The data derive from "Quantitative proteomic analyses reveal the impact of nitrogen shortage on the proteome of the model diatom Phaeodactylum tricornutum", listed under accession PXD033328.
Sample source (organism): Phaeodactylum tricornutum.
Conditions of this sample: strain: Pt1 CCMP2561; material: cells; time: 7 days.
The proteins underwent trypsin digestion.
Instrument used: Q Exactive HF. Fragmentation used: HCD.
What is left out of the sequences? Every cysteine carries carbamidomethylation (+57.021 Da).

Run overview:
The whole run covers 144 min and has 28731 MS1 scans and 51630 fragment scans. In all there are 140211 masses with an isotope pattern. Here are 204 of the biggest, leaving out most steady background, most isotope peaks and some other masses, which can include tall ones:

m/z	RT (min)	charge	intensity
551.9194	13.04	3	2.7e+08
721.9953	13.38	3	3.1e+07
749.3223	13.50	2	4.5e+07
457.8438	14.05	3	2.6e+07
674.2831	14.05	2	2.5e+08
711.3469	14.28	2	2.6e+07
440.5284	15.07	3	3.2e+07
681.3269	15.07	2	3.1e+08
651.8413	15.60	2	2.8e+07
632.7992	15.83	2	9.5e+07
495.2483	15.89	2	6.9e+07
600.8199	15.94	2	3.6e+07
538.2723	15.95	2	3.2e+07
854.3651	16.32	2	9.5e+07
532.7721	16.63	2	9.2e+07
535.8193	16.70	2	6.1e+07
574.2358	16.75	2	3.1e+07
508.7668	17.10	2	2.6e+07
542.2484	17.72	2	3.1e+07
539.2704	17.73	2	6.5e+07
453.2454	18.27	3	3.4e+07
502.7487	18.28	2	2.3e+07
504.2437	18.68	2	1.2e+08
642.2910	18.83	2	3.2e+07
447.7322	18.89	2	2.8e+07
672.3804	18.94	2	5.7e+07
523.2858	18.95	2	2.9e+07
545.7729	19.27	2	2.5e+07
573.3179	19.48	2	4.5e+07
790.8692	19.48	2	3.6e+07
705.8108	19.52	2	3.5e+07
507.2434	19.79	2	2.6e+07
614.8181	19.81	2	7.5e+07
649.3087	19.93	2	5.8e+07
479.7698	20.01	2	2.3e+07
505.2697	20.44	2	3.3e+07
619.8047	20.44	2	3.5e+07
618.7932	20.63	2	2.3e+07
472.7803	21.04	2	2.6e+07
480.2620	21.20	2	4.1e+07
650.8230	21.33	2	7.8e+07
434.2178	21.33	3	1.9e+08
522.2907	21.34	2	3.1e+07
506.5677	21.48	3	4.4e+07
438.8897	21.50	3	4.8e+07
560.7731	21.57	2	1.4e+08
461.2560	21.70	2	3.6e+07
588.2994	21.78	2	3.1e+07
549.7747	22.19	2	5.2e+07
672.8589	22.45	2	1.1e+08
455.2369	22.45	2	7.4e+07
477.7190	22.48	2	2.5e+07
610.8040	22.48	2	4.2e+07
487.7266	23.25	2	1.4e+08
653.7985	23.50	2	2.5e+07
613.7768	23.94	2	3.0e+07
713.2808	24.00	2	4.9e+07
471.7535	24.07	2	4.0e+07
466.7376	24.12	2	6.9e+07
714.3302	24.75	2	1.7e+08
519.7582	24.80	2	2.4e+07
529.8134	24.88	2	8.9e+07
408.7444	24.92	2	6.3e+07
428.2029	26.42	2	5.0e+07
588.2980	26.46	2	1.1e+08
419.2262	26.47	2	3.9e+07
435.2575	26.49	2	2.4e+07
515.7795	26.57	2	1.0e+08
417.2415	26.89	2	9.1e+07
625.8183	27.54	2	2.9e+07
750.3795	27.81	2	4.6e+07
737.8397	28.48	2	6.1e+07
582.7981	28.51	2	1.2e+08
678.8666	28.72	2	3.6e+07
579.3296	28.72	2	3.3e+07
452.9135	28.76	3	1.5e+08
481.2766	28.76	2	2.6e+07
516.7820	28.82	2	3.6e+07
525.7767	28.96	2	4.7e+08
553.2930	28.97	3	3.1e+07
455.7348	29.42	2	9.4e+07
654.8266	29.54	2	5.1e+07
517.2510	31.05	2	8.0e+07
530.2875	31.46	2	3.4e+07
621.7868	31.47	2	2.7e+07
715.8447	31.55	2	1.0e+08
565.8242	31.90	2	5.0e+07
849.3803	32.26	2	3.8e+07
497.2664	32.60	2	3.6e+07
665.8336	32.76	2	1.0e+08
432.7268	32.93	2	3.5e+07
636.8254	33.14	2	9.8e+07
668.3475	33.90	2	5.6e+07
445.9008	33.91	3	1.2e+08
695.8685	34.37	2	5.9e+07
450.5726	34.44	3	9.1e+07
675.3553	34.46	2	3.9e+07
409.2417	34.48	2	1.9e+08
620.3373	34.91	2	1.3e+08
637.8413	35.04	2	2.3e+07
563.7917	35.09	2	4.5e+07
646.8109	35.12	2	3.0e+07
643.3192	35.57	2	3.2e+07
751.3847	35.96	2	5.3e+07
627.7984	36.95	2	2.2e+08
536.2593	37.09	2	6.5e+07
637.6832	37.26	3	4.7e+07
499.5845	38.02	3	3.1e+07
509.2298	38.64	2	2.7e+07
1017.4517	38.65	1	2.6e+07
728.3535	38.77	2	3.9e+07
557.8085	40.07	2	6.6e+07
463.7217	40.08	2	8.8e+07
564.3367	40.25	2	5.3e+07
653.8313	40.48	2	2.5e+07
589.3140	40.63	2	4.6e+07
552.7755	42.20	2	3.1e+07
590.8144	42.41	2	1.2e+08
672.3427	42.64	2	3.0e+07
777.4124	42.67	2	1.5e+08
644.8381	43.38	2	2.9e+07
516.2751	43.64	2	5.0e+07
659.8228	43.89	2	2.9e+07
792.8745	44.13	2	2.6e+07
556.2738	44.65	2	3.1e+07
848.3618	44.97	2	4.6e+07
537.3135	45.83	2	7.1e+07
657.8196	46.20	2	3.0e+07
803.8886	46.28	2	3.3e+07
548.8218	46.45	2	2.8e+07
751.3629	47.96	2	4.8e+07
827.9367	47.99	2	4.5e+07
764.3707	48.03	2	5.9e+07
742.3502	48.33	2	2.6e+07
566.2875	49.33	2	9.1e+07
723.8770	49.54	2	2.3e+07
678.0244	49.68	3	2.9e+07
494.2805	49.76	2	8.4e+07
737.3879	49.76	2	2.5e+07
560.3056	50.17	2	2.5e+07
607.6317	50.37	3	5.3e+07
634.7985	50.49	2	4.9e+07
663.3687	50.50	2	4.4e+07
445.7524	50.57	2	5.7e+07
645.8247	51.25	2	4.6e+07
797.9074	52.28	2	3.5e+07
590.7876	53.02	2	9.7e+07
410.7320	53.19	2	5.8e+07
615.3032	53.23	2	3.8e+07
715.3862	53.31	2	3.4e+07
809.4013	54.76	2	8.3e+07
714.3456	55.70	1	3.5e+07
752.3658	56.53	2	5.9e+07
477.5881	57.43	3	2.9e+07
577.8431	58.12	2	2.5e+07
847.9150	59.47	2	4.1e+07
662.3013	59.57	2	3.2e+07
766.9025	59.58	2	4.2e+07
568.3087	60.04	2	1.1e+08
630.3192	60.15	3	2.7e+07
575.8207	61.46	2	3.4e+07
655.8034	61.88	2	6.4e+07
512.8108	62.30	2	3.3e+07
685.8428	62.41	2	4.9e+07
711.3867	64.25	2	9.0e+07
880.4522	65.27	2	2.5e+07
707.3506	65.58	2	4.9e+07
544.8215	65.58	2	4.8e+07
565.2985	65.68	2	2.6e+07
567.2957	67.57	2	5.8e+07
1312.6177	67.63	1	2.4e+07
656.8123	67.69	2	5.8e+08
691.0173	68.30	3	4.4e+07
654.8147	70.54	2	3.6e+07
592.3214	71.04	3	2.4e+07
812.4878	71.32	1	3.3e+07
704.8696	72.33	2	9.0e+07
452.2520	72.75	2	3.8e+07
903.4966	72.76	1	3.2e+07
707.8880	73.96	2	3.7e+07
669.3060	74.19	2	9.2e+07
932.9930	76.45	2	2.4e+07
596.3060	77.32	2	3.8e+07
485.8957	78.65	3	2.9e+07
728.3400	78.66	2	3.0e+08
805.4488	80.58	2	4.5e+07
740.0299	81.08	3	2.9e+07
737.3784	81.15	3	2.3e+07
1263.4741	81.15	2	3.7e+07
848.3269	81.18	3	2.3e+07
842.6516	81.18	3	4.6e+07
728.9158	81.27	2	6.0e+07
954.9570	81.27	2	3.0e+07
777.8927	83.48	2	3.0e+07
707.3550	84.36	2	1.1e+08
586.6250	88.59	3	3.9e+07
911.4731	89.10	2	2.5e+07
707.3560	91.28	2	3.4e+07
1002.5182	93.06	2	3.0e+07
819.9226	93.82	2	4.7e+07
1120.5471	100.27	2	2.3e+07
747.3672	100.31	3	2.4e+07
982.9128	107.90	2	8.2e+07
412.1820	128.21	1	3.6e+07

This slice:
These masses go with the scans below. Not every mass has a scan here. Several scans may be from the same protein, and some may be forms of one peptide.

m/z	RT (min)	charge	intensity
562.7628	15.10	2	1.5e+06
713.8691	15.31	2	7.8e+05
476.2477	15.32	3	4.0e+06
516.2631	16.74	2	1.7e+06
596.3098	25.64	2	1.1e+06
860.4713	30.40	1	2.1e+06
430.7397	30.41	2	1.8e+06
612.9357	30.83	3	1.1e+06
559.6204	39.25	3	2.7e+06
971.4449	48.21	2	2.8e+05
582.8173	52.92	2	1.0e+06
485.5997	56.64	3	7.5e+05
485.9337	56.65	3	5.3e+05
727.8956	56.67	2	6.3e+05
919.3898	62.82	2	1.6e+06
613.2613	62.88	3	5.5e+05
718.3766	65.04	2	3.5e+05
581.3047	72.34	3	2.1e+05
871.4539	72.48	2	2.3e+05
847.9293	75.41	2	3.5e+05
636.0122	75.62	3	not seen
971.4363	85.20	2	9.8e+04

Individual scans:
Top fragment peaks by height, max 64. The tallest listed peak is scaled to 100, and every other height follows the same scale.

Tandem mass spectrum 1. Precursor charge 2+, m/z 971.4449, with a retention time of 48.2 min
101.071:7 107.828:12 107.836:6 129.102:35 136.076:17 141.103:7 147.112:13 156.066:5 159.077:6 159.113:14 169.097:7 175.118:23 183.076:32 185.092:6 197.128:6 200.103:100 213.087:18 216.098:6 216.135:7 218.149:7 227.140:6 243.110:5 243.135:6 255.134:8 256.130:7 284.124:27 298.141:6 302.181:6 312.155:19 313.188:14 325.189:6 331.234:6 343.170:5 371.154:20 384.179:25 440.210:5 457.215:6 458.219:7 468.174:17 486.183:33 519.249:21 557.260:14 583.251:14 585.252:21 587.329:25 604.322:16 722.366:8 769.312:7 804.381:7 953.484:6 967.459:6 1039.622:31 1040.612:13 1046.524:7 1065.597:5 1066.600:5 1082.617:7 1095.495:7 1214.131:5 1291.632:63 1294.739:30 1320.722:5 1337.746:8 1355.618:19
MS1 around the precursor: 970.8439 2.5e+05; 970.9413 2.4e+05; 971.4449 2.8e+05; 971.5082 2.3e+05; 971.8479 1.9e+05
Best candidate: DPASDVPVQYVADSSM(ox)SR with an M+2 precursor (90%)
Marked peaks: y1 at 175.118, y5 at 583.251, y7 at 769.312, y12 at 1355.618, b2 at 213.087, b3 at 284.124, b4 at 371.154, b5 at 486.183, b6 at 585.252, y5-CH4SO at 519.249, y8-CH4SO at 804.381, y12-CH4SO at 1291.632, b5-H2O at 468.174, a2 at 185.092, a3 at 256.130, internal-DVP at 312.155, internal-PVQ at 325.189, Q immonium at 101.071, Y immonium at 136.076

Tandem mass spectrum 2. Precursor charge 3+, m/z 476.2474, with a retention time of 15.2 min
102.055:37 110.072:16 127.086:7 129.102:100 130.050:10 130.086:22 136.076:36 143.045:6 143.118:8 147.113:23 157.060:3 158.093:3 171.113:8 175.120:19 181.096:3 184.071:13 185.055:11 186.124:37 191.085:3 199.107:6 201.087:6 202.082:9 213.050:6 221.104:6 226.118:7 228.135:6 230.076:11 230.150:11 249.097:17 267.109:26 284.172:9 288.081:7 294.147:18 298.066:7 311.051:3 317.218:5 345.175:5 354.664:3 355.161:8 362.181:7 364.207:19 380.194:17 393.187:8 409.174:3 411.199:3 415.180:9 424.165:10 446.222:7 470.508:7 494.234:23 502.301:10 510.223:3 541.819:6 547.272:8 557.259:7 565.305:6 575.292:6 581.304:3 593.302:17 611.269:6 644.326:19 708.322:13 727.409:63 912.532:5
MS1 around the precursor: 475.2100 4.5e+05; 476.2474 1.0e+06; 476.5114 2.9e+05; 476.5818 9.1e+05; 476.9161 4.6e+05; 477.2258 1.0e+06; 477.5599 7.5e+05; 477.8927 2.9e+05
Best candidate: NDDGLGKPQNAGLK (99%)
Marked peaks: y1 at 147.113, y3 at 317.218, y5 at 502.301, y7 at 727.409, y7(2+) at 364.207, y9 at 912.532, y11(2+) at 541.819, b2 at 230.076, y1-H2O at 129.102, y1-NH3 at 130.086, b2-NH3 at 213.050, a2 at 202.082, internal-GLG at 228.135, internal-DDG at 288.081, internal-PQNA at 411.199, internal-PQNAGL at 581.304

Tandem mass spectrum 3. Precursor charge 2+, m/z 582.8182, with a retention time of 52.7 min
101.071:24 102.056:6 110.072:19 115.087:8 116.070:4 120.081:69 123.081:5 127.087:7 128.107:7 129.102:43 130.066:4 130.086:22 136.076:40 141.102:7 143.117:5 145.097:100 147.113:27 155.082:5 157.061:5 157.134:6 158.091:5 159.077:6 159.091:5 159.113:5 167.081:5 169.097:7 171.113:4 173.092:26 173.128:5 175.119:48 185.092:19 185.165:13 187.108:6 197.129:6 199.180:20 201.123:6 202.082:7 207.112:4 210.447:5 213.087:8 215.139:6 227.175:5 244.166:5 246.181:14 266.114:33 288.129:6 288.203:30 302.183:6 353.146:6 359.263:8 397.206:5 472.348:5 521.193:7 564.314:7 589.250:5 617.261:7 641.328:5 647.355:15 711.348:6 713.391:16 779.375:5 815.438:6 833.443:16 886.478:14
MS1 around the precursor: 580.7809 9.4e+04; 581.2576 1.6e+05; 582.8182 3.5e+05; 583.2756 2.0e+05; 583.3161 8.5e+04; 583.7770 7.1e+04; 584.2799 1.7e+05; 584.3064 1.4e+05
Best candidate: TADGSNFLIVK (99%)
Marked peaks: y1 at 147.113, y2 at 246.181, y3 at 359.263, y4 at 472.348, b2 at 173.092, y1-H2O at 129.102, y1-NH3 at 130.086, b2-H2O at 155.082, a2 at 145.097, F immonium at 120.081

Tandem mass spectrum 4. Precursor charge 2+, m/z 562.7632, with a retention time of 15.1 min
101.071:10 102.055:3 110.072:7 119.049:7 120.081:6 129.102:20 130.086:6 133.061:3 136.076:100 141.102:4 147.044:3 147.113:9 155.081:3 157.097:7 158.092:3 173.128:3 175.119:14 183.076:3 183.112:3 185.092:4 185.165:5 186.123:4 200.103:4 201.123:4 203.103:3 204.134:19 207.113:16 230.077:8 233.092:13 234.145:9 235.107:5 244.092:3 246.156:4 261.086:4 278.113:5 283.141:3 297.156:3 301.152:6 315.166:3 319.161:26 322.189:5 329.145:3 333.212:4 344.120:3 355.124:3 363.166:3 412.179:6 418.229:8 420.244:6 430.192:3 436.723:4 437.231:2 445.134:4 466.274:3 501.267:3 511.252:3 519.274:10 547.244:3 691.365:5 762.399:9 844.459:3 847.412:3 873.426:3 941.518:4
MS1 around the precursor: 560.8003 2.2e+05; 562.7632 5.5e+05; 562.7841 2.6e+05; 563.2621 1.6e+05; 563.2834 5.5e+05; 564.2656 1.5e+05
Best candidate: YNDNVTVN(deam)GK (99%)
Marked peaks: y1 at 147.113, y2 at 204.134, y3 at 319.161, y4 at 418.229, y5 at 519.274, y8 at 847.412, b2 at 278.113, y1-H2O at 129.102, y1-NH3 at 130.086, y2-H2O at 186.123, y3-H2O at 301.152, y5-H2O at 501.267, b2-NH3 at 261.086, internal-VT-CO at 173.128, internal-VT-H2O at 183.112, internal-VT at 201.123, internal-ND at 230.077, internal-NVT-H2O at 297.156, internal-NVT at 315.166, internal-DNV at 329.145, internal-NDN at 344.120, internal-DNVT at 430.192, Y immonium at 136.076

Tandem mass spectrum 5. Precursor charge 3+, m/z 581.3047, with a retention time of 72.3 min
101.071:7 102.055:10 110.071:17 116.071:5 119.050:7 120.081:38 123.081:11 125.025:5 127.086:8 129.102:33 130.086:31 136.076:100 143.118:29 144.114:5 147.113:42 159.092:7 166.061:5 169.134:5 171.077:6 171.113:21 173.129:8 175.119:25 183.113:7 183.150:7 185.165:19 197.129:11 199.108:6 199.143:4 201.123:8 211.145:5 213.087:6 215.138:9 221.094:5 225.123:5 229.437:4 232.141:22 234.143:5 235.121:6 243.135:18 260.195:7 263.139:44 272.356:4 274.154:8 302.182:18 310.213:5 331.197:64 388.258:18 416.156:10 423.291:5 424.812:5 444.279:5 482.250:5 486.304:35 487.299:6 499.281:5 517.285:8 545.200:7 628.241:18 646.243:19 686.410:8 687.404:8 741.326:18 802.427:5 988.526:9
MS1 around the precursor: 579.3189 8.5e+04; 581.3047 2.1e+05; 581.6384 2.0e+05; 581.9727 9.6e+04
Best candidate: DYHETIPTVLEIPSK (99%)
Marked peaks: y1 at 147.113, y2 at 234.143, y3 at 331.197, y4 at 444.279, y6 at 686.410, b3 at 416.156, b4 at 545.200, b5 at 646.243, y1-H2O at 129.102, y1-NH3 at 130.086, b5-H2O at 628.241, b6-H2O at 741.326, E immonium at 102.055, H immonium at 110.071, Y immonium at 136.076

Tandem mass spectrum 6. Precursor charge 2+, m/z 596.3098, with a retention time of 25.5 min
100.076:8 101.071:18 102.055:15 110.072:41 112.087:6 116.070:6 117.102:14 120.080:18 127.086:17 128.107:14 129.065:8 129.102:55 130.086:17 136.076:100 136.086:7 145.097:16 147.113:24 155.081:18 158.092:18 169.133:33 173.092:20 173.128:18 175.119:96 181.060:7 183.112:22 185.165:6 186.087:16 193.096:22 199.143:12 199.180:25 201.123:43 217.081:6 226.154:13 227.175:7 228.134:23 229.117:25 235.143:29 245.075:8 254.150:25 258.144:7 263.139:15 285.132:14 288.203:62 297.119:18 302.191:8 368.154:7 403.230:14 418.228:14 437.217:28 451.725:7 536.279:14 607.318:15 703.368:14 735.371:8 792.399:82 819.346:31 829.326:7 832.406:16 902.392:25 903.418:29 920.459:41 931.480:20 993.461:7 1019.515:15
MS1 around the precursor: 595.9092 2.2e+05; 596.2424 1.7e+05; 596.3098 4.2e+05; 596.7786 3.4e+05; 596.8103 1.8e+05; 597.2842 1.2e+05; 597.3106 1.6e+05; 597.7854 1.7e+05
Best candidate: ATVQGQAVFDR (99%)
Marked peaks: y1 at 175.119, y3 at 437.217, y4 at 536.279, y5 at 607.318, y6 at 735.371, y7 at 792.399, y8 at 920.459, y9 at 1019.515, b2 at 173.092, y1-NH3 at 158.092, y8-NH3 at 903.418, y8-H2O(2+) at 451.725, b2-H2O at 155.081, b3-H2O at 254.150, a2 at 145.097, Q immonium at 101.071, R-NH3 immonium at 112.087, F immonium at 120.080

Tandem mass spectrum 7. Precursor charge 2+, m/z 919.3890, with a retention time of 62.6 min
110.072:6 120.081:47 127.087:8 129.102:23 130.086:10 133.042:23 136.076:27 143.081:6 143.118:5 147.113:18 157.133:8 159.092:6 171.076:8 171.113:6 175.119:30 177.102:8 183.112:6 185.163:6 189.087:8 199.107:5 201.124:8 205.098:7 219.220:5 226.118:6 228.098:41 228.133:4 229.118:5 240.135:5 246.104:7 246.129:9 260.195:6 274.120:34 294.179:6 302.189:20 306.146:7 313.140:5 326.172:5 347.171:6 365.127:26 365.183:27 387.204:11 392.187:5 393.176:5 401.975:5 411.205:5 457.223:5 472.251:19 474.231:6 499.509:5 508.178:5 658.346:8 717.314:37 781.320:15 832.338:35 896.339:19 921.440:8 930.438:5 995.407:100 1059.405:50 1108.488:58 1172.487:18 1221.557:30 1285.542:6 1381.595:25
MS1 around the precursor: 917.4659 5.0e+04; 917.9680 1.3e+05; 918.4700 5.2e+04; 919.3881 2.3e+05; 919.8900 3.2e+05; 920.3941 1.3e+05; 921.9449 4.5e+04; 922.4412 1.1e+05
Best candidate: STGFCLIYDNEESM(ox)R (99%)
Marked peaks: y1 at 175.119, y6 at 781.320, y7 at 896.339, y8 at 1059.405, y9 at 1172.487, b2 at 189.087, b4 at 393.176, y4-CH4SO at 474.231, y6-CH4SO at 717.314, y7-CH4SO at 832.338, y8-CH4SO at 995.407, y9-CH4SO at 1108.488, y11-CH4SO at 1381.595, b2-H2O at 171.076, b3-H2O at 228.098, a4 at 365.183, internal-TGF at 306.146, internal-GFC at 365.127, internal-CLI at 387.204, F immonium at 120.081, C(cam) immonium at 133.042, Y immonium at 136.076

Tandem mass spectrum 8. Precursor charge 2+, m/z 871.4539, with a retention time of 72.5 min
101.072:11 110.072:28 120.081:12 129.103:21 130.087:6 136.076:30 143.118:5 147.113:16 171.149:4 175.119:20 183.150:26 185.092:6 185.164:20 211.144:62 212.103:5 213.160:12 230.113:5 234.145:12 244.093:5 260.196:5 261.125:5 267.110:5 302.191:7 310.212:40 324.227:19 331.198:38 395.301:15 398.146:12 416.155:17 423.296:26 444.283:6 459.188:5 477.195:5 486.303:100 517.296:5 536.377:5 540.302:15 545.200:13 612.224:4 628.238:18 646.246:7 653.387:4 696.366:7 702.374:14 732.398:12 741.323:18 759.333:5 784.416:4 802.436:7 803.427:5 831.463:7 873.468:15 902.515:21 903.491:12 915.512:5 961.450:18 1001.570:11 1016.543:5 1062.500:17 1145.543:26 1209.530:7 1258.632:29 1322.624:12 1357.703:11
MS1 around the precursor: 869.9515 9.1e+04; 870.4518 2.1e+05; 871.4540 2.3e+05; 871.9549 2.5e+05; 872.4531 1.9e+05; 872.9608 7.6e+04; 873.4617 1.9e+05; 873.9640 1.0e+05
The same neutral mass as scan 5, in a different charge state and at about the same time. Shared peaks include that scan's b3, b4, b5, y1, y2, y3 and y4.
Best candidate: DYHETIPTVLEIPSK (99%)
Marked peaks: y1 at 147.113, y2 at 234.145, y3 at 331.198, y4 at 444.283, b3 at 416.155, b4 at 545.200, b5 at 646.246, b6 at 759.333, y1-H2O at 129.103, y1-NH3 at 130.087, b3-H2O at 398.146, b5-H2O at 628.238, b6-H2O at 741.323, internal-PTVLE at 540.302, internal-PTVLEI at 653.387, H immonium at 110.072, Y immonium at 136.076

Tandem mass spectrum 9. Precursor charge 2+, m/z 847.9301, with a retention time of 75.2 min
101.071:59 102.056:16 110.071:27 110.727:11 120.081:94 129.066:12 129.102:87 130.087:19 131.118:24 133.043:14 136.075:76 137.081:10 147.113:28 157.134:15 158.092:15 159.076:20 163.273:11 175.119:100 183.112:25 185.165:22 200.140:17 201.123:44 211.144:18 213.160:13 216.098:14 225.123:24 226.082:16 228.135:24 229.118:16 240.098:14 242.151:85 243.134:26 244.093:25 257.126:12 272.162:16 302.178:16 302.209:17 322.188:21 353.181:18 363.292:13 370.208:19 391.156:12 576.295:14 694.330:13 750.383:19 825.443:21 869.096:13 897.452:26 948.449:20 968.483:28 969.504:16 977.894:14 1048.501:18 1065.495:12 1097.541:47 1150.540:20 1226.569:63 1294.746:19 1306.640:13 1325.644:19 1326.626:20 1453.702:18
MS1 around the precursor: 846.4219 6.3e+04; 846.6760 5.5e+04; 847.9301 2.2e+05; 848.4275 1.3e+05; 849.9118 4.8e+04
Best candidate: LQQVEEAFQNFSVR (99%)
Marked peaks: y1 at 175.119, y6 at 750.383, y7 at 897.452, y8 at 968.483, y9 at 1097.541, y10 at 1226.569, y11 at 1325.644, y12 at 1453.702, b2 at 242.151, b3 at 370.208, y1-NH3 at 158.092, b2-NH3 at 225.123, b3-NH3 at 353.181, Q immonium at 101.071, E immonium at 102.056, F immonium at 120.081

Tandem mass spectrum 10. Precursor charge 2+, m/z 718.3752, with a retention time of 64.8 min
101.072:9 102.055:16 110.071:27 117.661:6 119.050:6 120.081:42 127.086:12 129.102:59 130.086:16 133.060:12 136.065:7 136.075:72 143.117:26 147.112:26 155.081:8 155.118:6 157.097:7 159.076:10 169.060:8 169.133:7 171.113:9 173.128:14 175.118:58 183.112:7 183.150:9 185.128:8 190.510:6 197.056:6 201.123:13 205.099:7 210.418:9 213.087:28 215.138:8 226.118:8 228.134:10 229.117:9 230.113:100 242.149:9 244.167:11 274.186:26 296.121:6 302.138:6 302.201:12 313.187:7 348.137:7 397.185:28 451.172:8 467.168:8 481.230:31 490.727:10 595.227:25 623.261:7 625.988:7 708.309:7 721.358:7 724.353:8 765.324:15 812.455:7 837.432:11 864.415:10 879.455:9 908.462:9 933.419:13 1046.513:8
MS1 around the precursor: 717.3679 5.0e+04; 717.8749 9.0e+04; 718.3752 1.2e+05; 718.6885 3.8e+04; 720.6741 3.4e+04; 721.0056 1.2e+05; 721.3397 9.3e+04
Best candidate: none found

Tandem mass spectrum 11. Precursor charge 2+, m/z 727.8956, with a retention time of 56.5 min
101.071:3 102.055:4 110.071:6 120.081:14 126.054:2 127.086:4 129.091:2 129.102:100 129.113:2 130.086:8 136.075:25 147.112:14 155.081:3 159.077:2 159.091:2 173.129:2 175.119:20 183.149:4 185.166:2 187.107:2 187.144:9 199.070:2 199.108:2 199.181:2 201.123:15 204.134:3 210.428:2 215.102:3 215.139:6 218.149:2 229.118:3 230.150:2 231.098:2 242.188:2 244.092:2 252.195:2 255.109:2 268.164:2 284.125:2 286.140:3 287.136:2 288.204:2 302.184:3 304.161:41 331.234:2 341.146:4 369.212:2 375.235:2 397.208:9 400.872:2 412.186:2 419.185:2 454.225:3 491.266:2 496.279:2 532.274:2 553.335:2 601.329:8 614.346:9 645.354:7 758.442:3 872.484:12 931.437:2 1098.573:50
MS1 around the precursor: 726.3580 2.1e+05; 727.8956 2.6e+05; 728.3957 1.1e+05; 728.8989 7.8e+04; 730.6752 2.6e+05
Best candidate: DLKPENILIDER (99%)
Marked peaks: y1 at 175.119, y2 at 304.161, y3 at 419.185, y4 at 532.274, y5 at 645.354, y6 at 758.442, y7 at 872.484, y9 at 1098.573, b2 at 229.118, y2-NH3 at 287.136, b7-NH3(2+) at 397.208, a2 at 201.123, internal-PEN at 341.146, E immonium at 102.055, R immonium at 129.113

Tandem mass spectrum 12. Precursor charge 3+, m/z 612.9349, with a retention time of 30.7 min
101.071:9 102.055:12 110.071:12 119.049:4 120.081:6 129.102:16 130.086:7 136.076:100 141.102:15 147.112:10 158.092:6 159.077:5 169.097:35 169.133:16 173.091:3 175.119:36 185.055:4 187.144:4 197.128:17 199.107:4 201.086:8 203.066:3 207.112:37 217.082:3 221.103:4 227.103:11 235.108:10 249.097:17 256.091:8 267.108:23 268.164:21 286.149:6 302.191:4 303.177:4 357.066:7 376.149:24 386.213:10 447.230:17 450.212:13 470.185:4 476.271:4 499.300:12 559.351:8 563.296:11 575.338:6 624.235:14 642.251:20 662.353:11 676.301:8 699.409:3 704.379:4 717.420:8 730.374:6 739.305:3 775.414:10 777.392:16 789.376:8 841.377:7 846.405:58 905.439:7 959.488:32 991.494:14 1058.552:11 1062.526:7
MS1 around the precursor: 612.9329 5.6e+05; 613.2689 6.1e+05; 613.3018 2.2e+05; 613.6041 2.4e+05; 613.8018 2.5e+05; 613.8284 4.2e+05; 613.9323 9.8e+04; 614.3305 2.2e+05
Best candidate: EHPYDPEQDYIM(ox)QR (99%)
Marked peaks: y1 at 175.119, y2 at 303.177, y3 at 450.212, y4 at 563.296, b2 at 267.108, b5 at 642.251, b6 at 739.305, y1-NH3 at 158.092, y2-NH3 at 286.149, y3-CH4SO at 386.213, y4-CH4SO at 499.300, y6-CH4SO at 777.392, b2-H2O at 249.097, b5-H2O at 624.235, a1 at 102.055, internal-PYD at 376.149, internal-DPEQ at 470.185, Q immonium at 101.071, H immonium at 110.071, Y immonium at 136.076
Probably co-isolated: APVIGLNDSGGAR/2 at m/z 613.83, with b2 at 169.097, b3 at 268.164, y5 at 447.230, y7 at 676.301, y9 at 846.405, y10 at 959.488, y11 at 1058.552

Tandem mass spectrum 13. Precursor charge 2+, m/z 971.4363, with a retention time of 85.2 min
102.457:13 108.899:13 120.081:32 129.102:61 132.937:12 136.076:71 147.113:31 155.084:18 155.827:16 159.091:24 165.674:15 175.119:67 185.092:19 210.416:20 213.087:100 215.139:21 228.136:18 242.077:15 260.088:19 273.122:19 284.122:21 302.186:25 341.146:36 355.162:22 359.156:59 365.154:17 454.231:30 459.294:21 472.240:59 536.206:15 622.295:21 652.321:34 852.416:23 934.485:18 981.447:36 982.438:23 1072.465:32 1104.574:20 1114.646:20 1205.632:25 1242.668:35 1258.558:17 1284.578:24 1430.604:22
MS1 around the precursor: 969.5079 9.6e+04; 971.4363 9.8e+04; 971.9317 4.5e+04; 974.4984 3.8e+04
Best candidate: unassigned

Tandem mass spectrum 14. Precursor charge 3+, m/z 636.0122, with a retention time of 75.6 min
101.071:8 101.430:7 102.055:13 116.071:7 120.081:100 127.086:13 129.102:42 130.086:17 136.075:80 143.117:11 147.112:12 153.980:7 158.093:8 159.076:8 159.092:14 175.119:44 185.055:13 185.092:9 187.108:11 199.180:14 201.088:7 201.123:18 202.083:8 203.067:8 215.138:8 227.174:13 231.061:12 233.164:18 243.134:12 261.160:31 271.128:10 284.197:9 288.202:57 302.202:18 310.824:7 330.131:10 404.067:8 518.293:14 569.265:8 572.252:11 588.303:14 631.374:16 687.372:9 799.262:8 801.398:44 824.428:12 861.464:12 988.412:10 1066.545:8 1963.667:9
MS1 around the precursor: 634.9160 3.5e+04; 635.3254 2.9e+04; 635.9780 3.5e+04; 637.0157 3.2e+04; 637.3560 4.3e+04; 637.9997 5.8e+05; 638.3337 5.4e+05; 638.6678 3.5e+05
Best candidate: DDVGIILINQHVANDIR with an M+1 precursor (99%)
Marked peaks: y1 at 175.119, y2 at 288.202, y5 at 588.303, y6 at 687.372, y7 at 824.428, y9 at 1066.545, b2 at 231.061, b3 at 330.131, y1-NH3 at 158.093, a2 at 203.067, internal-GII at 284.197, Q immonium at 101.071

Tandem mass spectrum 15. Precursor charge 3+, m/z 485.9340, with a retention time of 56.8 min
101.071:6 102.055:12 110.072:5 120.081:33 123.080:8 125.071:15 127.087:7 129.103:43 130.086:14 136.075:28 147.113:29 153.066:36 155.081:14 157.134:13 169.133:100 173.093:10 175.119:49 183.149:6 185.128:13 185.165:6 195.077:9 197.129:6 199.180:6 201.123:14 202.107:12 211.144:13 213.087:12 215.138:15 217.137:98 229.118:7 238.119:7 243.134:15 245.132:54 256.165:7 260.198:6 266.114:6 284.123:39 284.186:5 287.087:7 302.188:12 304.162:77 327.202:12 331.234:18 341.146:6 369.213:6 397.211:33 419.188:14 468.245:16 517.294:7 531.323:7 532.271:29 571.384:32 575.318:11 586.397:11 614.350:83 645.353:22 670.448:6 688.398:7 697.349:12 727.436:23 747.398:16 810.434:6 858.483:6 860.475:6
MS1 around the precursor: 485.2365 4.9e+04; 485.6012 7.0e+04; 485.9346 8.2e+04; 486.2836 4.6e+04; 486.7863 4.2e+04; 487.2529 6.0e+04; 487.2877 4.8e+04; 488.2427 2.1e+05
Best candidate: DLKPENILIDER with an M+1 precursor (99%)
Marked peaks: y1 at 175.119, y2 at 304.162, y3 at 419.188, y4 at 532.271, y5 at 645.353, b2 at 229.118, b6 at 697.349, b7 at 810.434, b7-NH3(2+) at 397.211, a2 at 201.123, internal-PEN at 341.146, E immonium at 102.055

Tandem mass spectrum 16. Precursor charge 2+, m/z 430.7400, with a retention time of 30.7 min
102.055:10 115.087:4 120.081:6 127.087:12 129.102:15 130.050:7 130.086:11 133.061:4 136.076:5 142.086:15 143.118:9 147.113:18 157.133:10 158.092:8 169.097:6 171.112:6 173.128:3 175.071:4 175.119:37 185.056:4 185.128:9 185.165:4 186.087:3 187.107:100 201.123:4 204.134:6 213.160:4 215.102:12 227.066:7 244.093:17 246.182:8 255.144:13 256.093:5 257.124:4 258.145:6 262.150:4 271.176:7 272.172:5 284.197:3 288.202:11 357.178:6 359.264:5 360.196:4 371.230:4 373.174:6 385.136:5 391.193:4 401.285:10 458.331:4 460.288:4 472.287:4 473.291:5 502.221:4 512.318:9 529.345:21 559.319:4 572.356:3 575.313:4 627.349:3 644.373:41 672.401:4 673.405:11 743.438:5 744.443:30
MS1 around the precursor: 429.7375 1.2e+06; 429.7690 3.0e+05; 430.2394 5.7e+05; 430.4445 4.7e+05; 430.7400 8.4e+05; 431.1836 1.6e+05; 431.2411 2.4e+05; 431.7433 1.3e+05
Best candidate: (ac)-SDSAVLVK (90%)
Marked peaks: y1 at 147.113, y2 at 246.182, y3 at 359.264, y4 at 458.331, b1 at 130.050, b5 at 502.221, y1-H2O at 129.102, y1-NH3 at 130.086, b2-H2O at 227.066, b4-H2O at 385.136, a1 at 102.055

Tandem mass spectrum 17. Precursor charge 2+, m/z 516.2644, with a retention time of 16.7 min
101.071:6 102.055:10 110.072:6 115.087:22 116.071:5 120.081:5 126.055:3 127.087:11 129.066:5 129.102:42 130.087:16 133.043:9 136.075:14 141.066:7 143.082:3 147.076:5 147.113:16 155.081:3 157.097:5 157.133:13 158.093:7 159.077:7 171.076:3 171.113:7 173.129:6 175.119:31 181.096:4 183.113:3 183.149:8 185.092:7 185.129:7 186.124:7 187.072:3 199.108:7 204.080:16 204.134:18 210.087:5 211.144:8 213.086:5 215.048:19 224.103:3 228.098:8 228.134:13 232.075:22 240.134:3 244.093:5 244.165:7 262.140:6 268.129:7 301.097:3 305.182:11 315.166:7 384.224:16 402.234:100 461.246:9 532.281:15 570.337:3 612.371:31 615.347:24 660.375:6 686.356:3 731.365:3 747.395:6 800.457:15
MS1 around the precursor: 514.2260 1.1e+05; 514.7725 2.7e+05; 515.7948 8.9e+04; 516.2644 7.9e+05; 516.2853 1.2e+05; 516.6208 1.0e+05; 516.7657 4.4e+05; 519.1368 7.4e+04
Best candidate: ACSTPLPTGK (99%)
Marked peaks: y1 at 147.113, y2 at 204.134, y3 at 305.182, y4 at 402.234, y6 at 612.371, y8 at 800.457, b2 at 232.075, y1-H2O at 129.102, y1-NH3 at 130.087, y2-H2O at 186.124, y4-H2O at 384.224, b3-H2O at 301.097, a2 at 204.080, C(cam) immonium at 133.043

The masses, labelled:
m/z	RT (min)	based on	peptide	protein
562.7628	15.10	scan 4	YNDNVTVN(deam)GK	2Fe-2S ferredoxin-type domain-containing protein (B7GAG9)
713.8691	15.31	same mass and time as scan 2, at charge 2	NDDGLGKPQNAGLK	2Fe-2S ferredoxin-type domain-containing protein (B7GAG9)
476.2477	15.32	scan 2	NDDGLGKPQNAGLK	2Fe-2S ferredoxin-type domain-containing protein (B7GAG9)
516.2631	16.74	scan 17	ACSTPLPTGK	2Fe-2S ferredoxin-type domain-containing protein (B7GAG9)
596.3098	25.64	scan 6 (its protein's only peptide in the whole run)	ATVQGQAVFDR	LSM12 anticodon-binding domain-containing protein (A0A8J9T4W1) (rests on one peptide)
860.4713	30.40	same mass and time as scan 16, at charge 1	(ac)-SDSAVLVK	40S ribosomal protein S24 (B7G2B5)
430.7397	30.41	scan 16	(ac)-SDSAVLVK	40S ribosomal protein S24 (B7G2B5)
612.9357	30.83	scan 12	EHPYDPEQDYIM(ox)QR	V-type proton ATPase subunit F (B7GDY0)
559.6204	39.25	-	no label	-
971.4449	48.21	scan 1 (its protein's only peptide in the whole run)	DPASDVPVQYVADSSM(ox)SR with an M+2 precursor	AAA+ ATPase domain-containing protein (A0A8J9X6W8) (rests on one peptide)
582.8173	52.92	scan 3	TADGSNFLIVK	V-type proton ATPase subunit F (B7GDY0)
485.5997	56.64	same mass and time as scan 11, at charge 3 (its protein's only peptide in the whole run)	DLKPENILIDER	Uncharacterized protein (A0A8J9X0I1) (rests on one peptide)
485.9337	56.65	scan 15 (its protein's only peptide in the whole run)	DLKPENILIDER with an M+1 precursor	Uncharacterized protein (A0A8J9X0I1) (rests on one peptide)
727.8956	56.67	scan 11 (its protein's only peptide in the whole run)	DLKPENILIDER	Uncharacterized protein (A0A8J9X0I1) (rests on one peptide)
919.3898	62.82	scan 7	STGFCLIYDNEESM(ox)R	40S ribosomal protein S24 (B7G2B5)
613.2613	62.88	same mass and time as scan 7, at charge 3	STGFCLIYDNEESM(ox)R	40S ribosomal protein S24 (B7G2B5)
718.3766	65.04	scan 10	no label	-
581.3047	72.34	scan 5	DYHETIPTVLEIPSK	V-type proton ATPase subunit F (B7GDY0)
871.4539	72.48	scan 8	DYHETIPTVLEIPSK	V-type proton ATPase subunit F (B7GDY0)
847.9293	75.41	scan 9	LQQVEEAFQNFSVR	V-type proton ATPase subunit F (B7GDY0)
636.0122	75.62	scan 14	DDVGIILINQHVANDIR with an M+1 precursor	V-type proton ATPase subunit F (B7GDY0)
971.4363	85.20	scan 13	no label	-

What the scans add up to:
- Scans 2, 4 and 17: 3 peptides of 2Fe-2S ferredoxin-type domain-containing protein (PHATRDRAFT_49401, B7GAG9). These scans cover residues 53-66, 71-80 and 125-134 of its 140 residues.
- Scans 3, 5, 8, 9, 12 and 14: 5 peptides of V-type proton ATPase subunit F (PHATRDRAFT_31133, B7GDY0). These scans cover residues 28-38, 43-73 and 78-106 of its 115 residues.
- Scans 7 and 16: 2 peptides of 40S ribosomal protein S24 (PHATRDRAFT_21323, B7G2B5). These scans cover residues 2-9 and 70-84 of its 137 residues.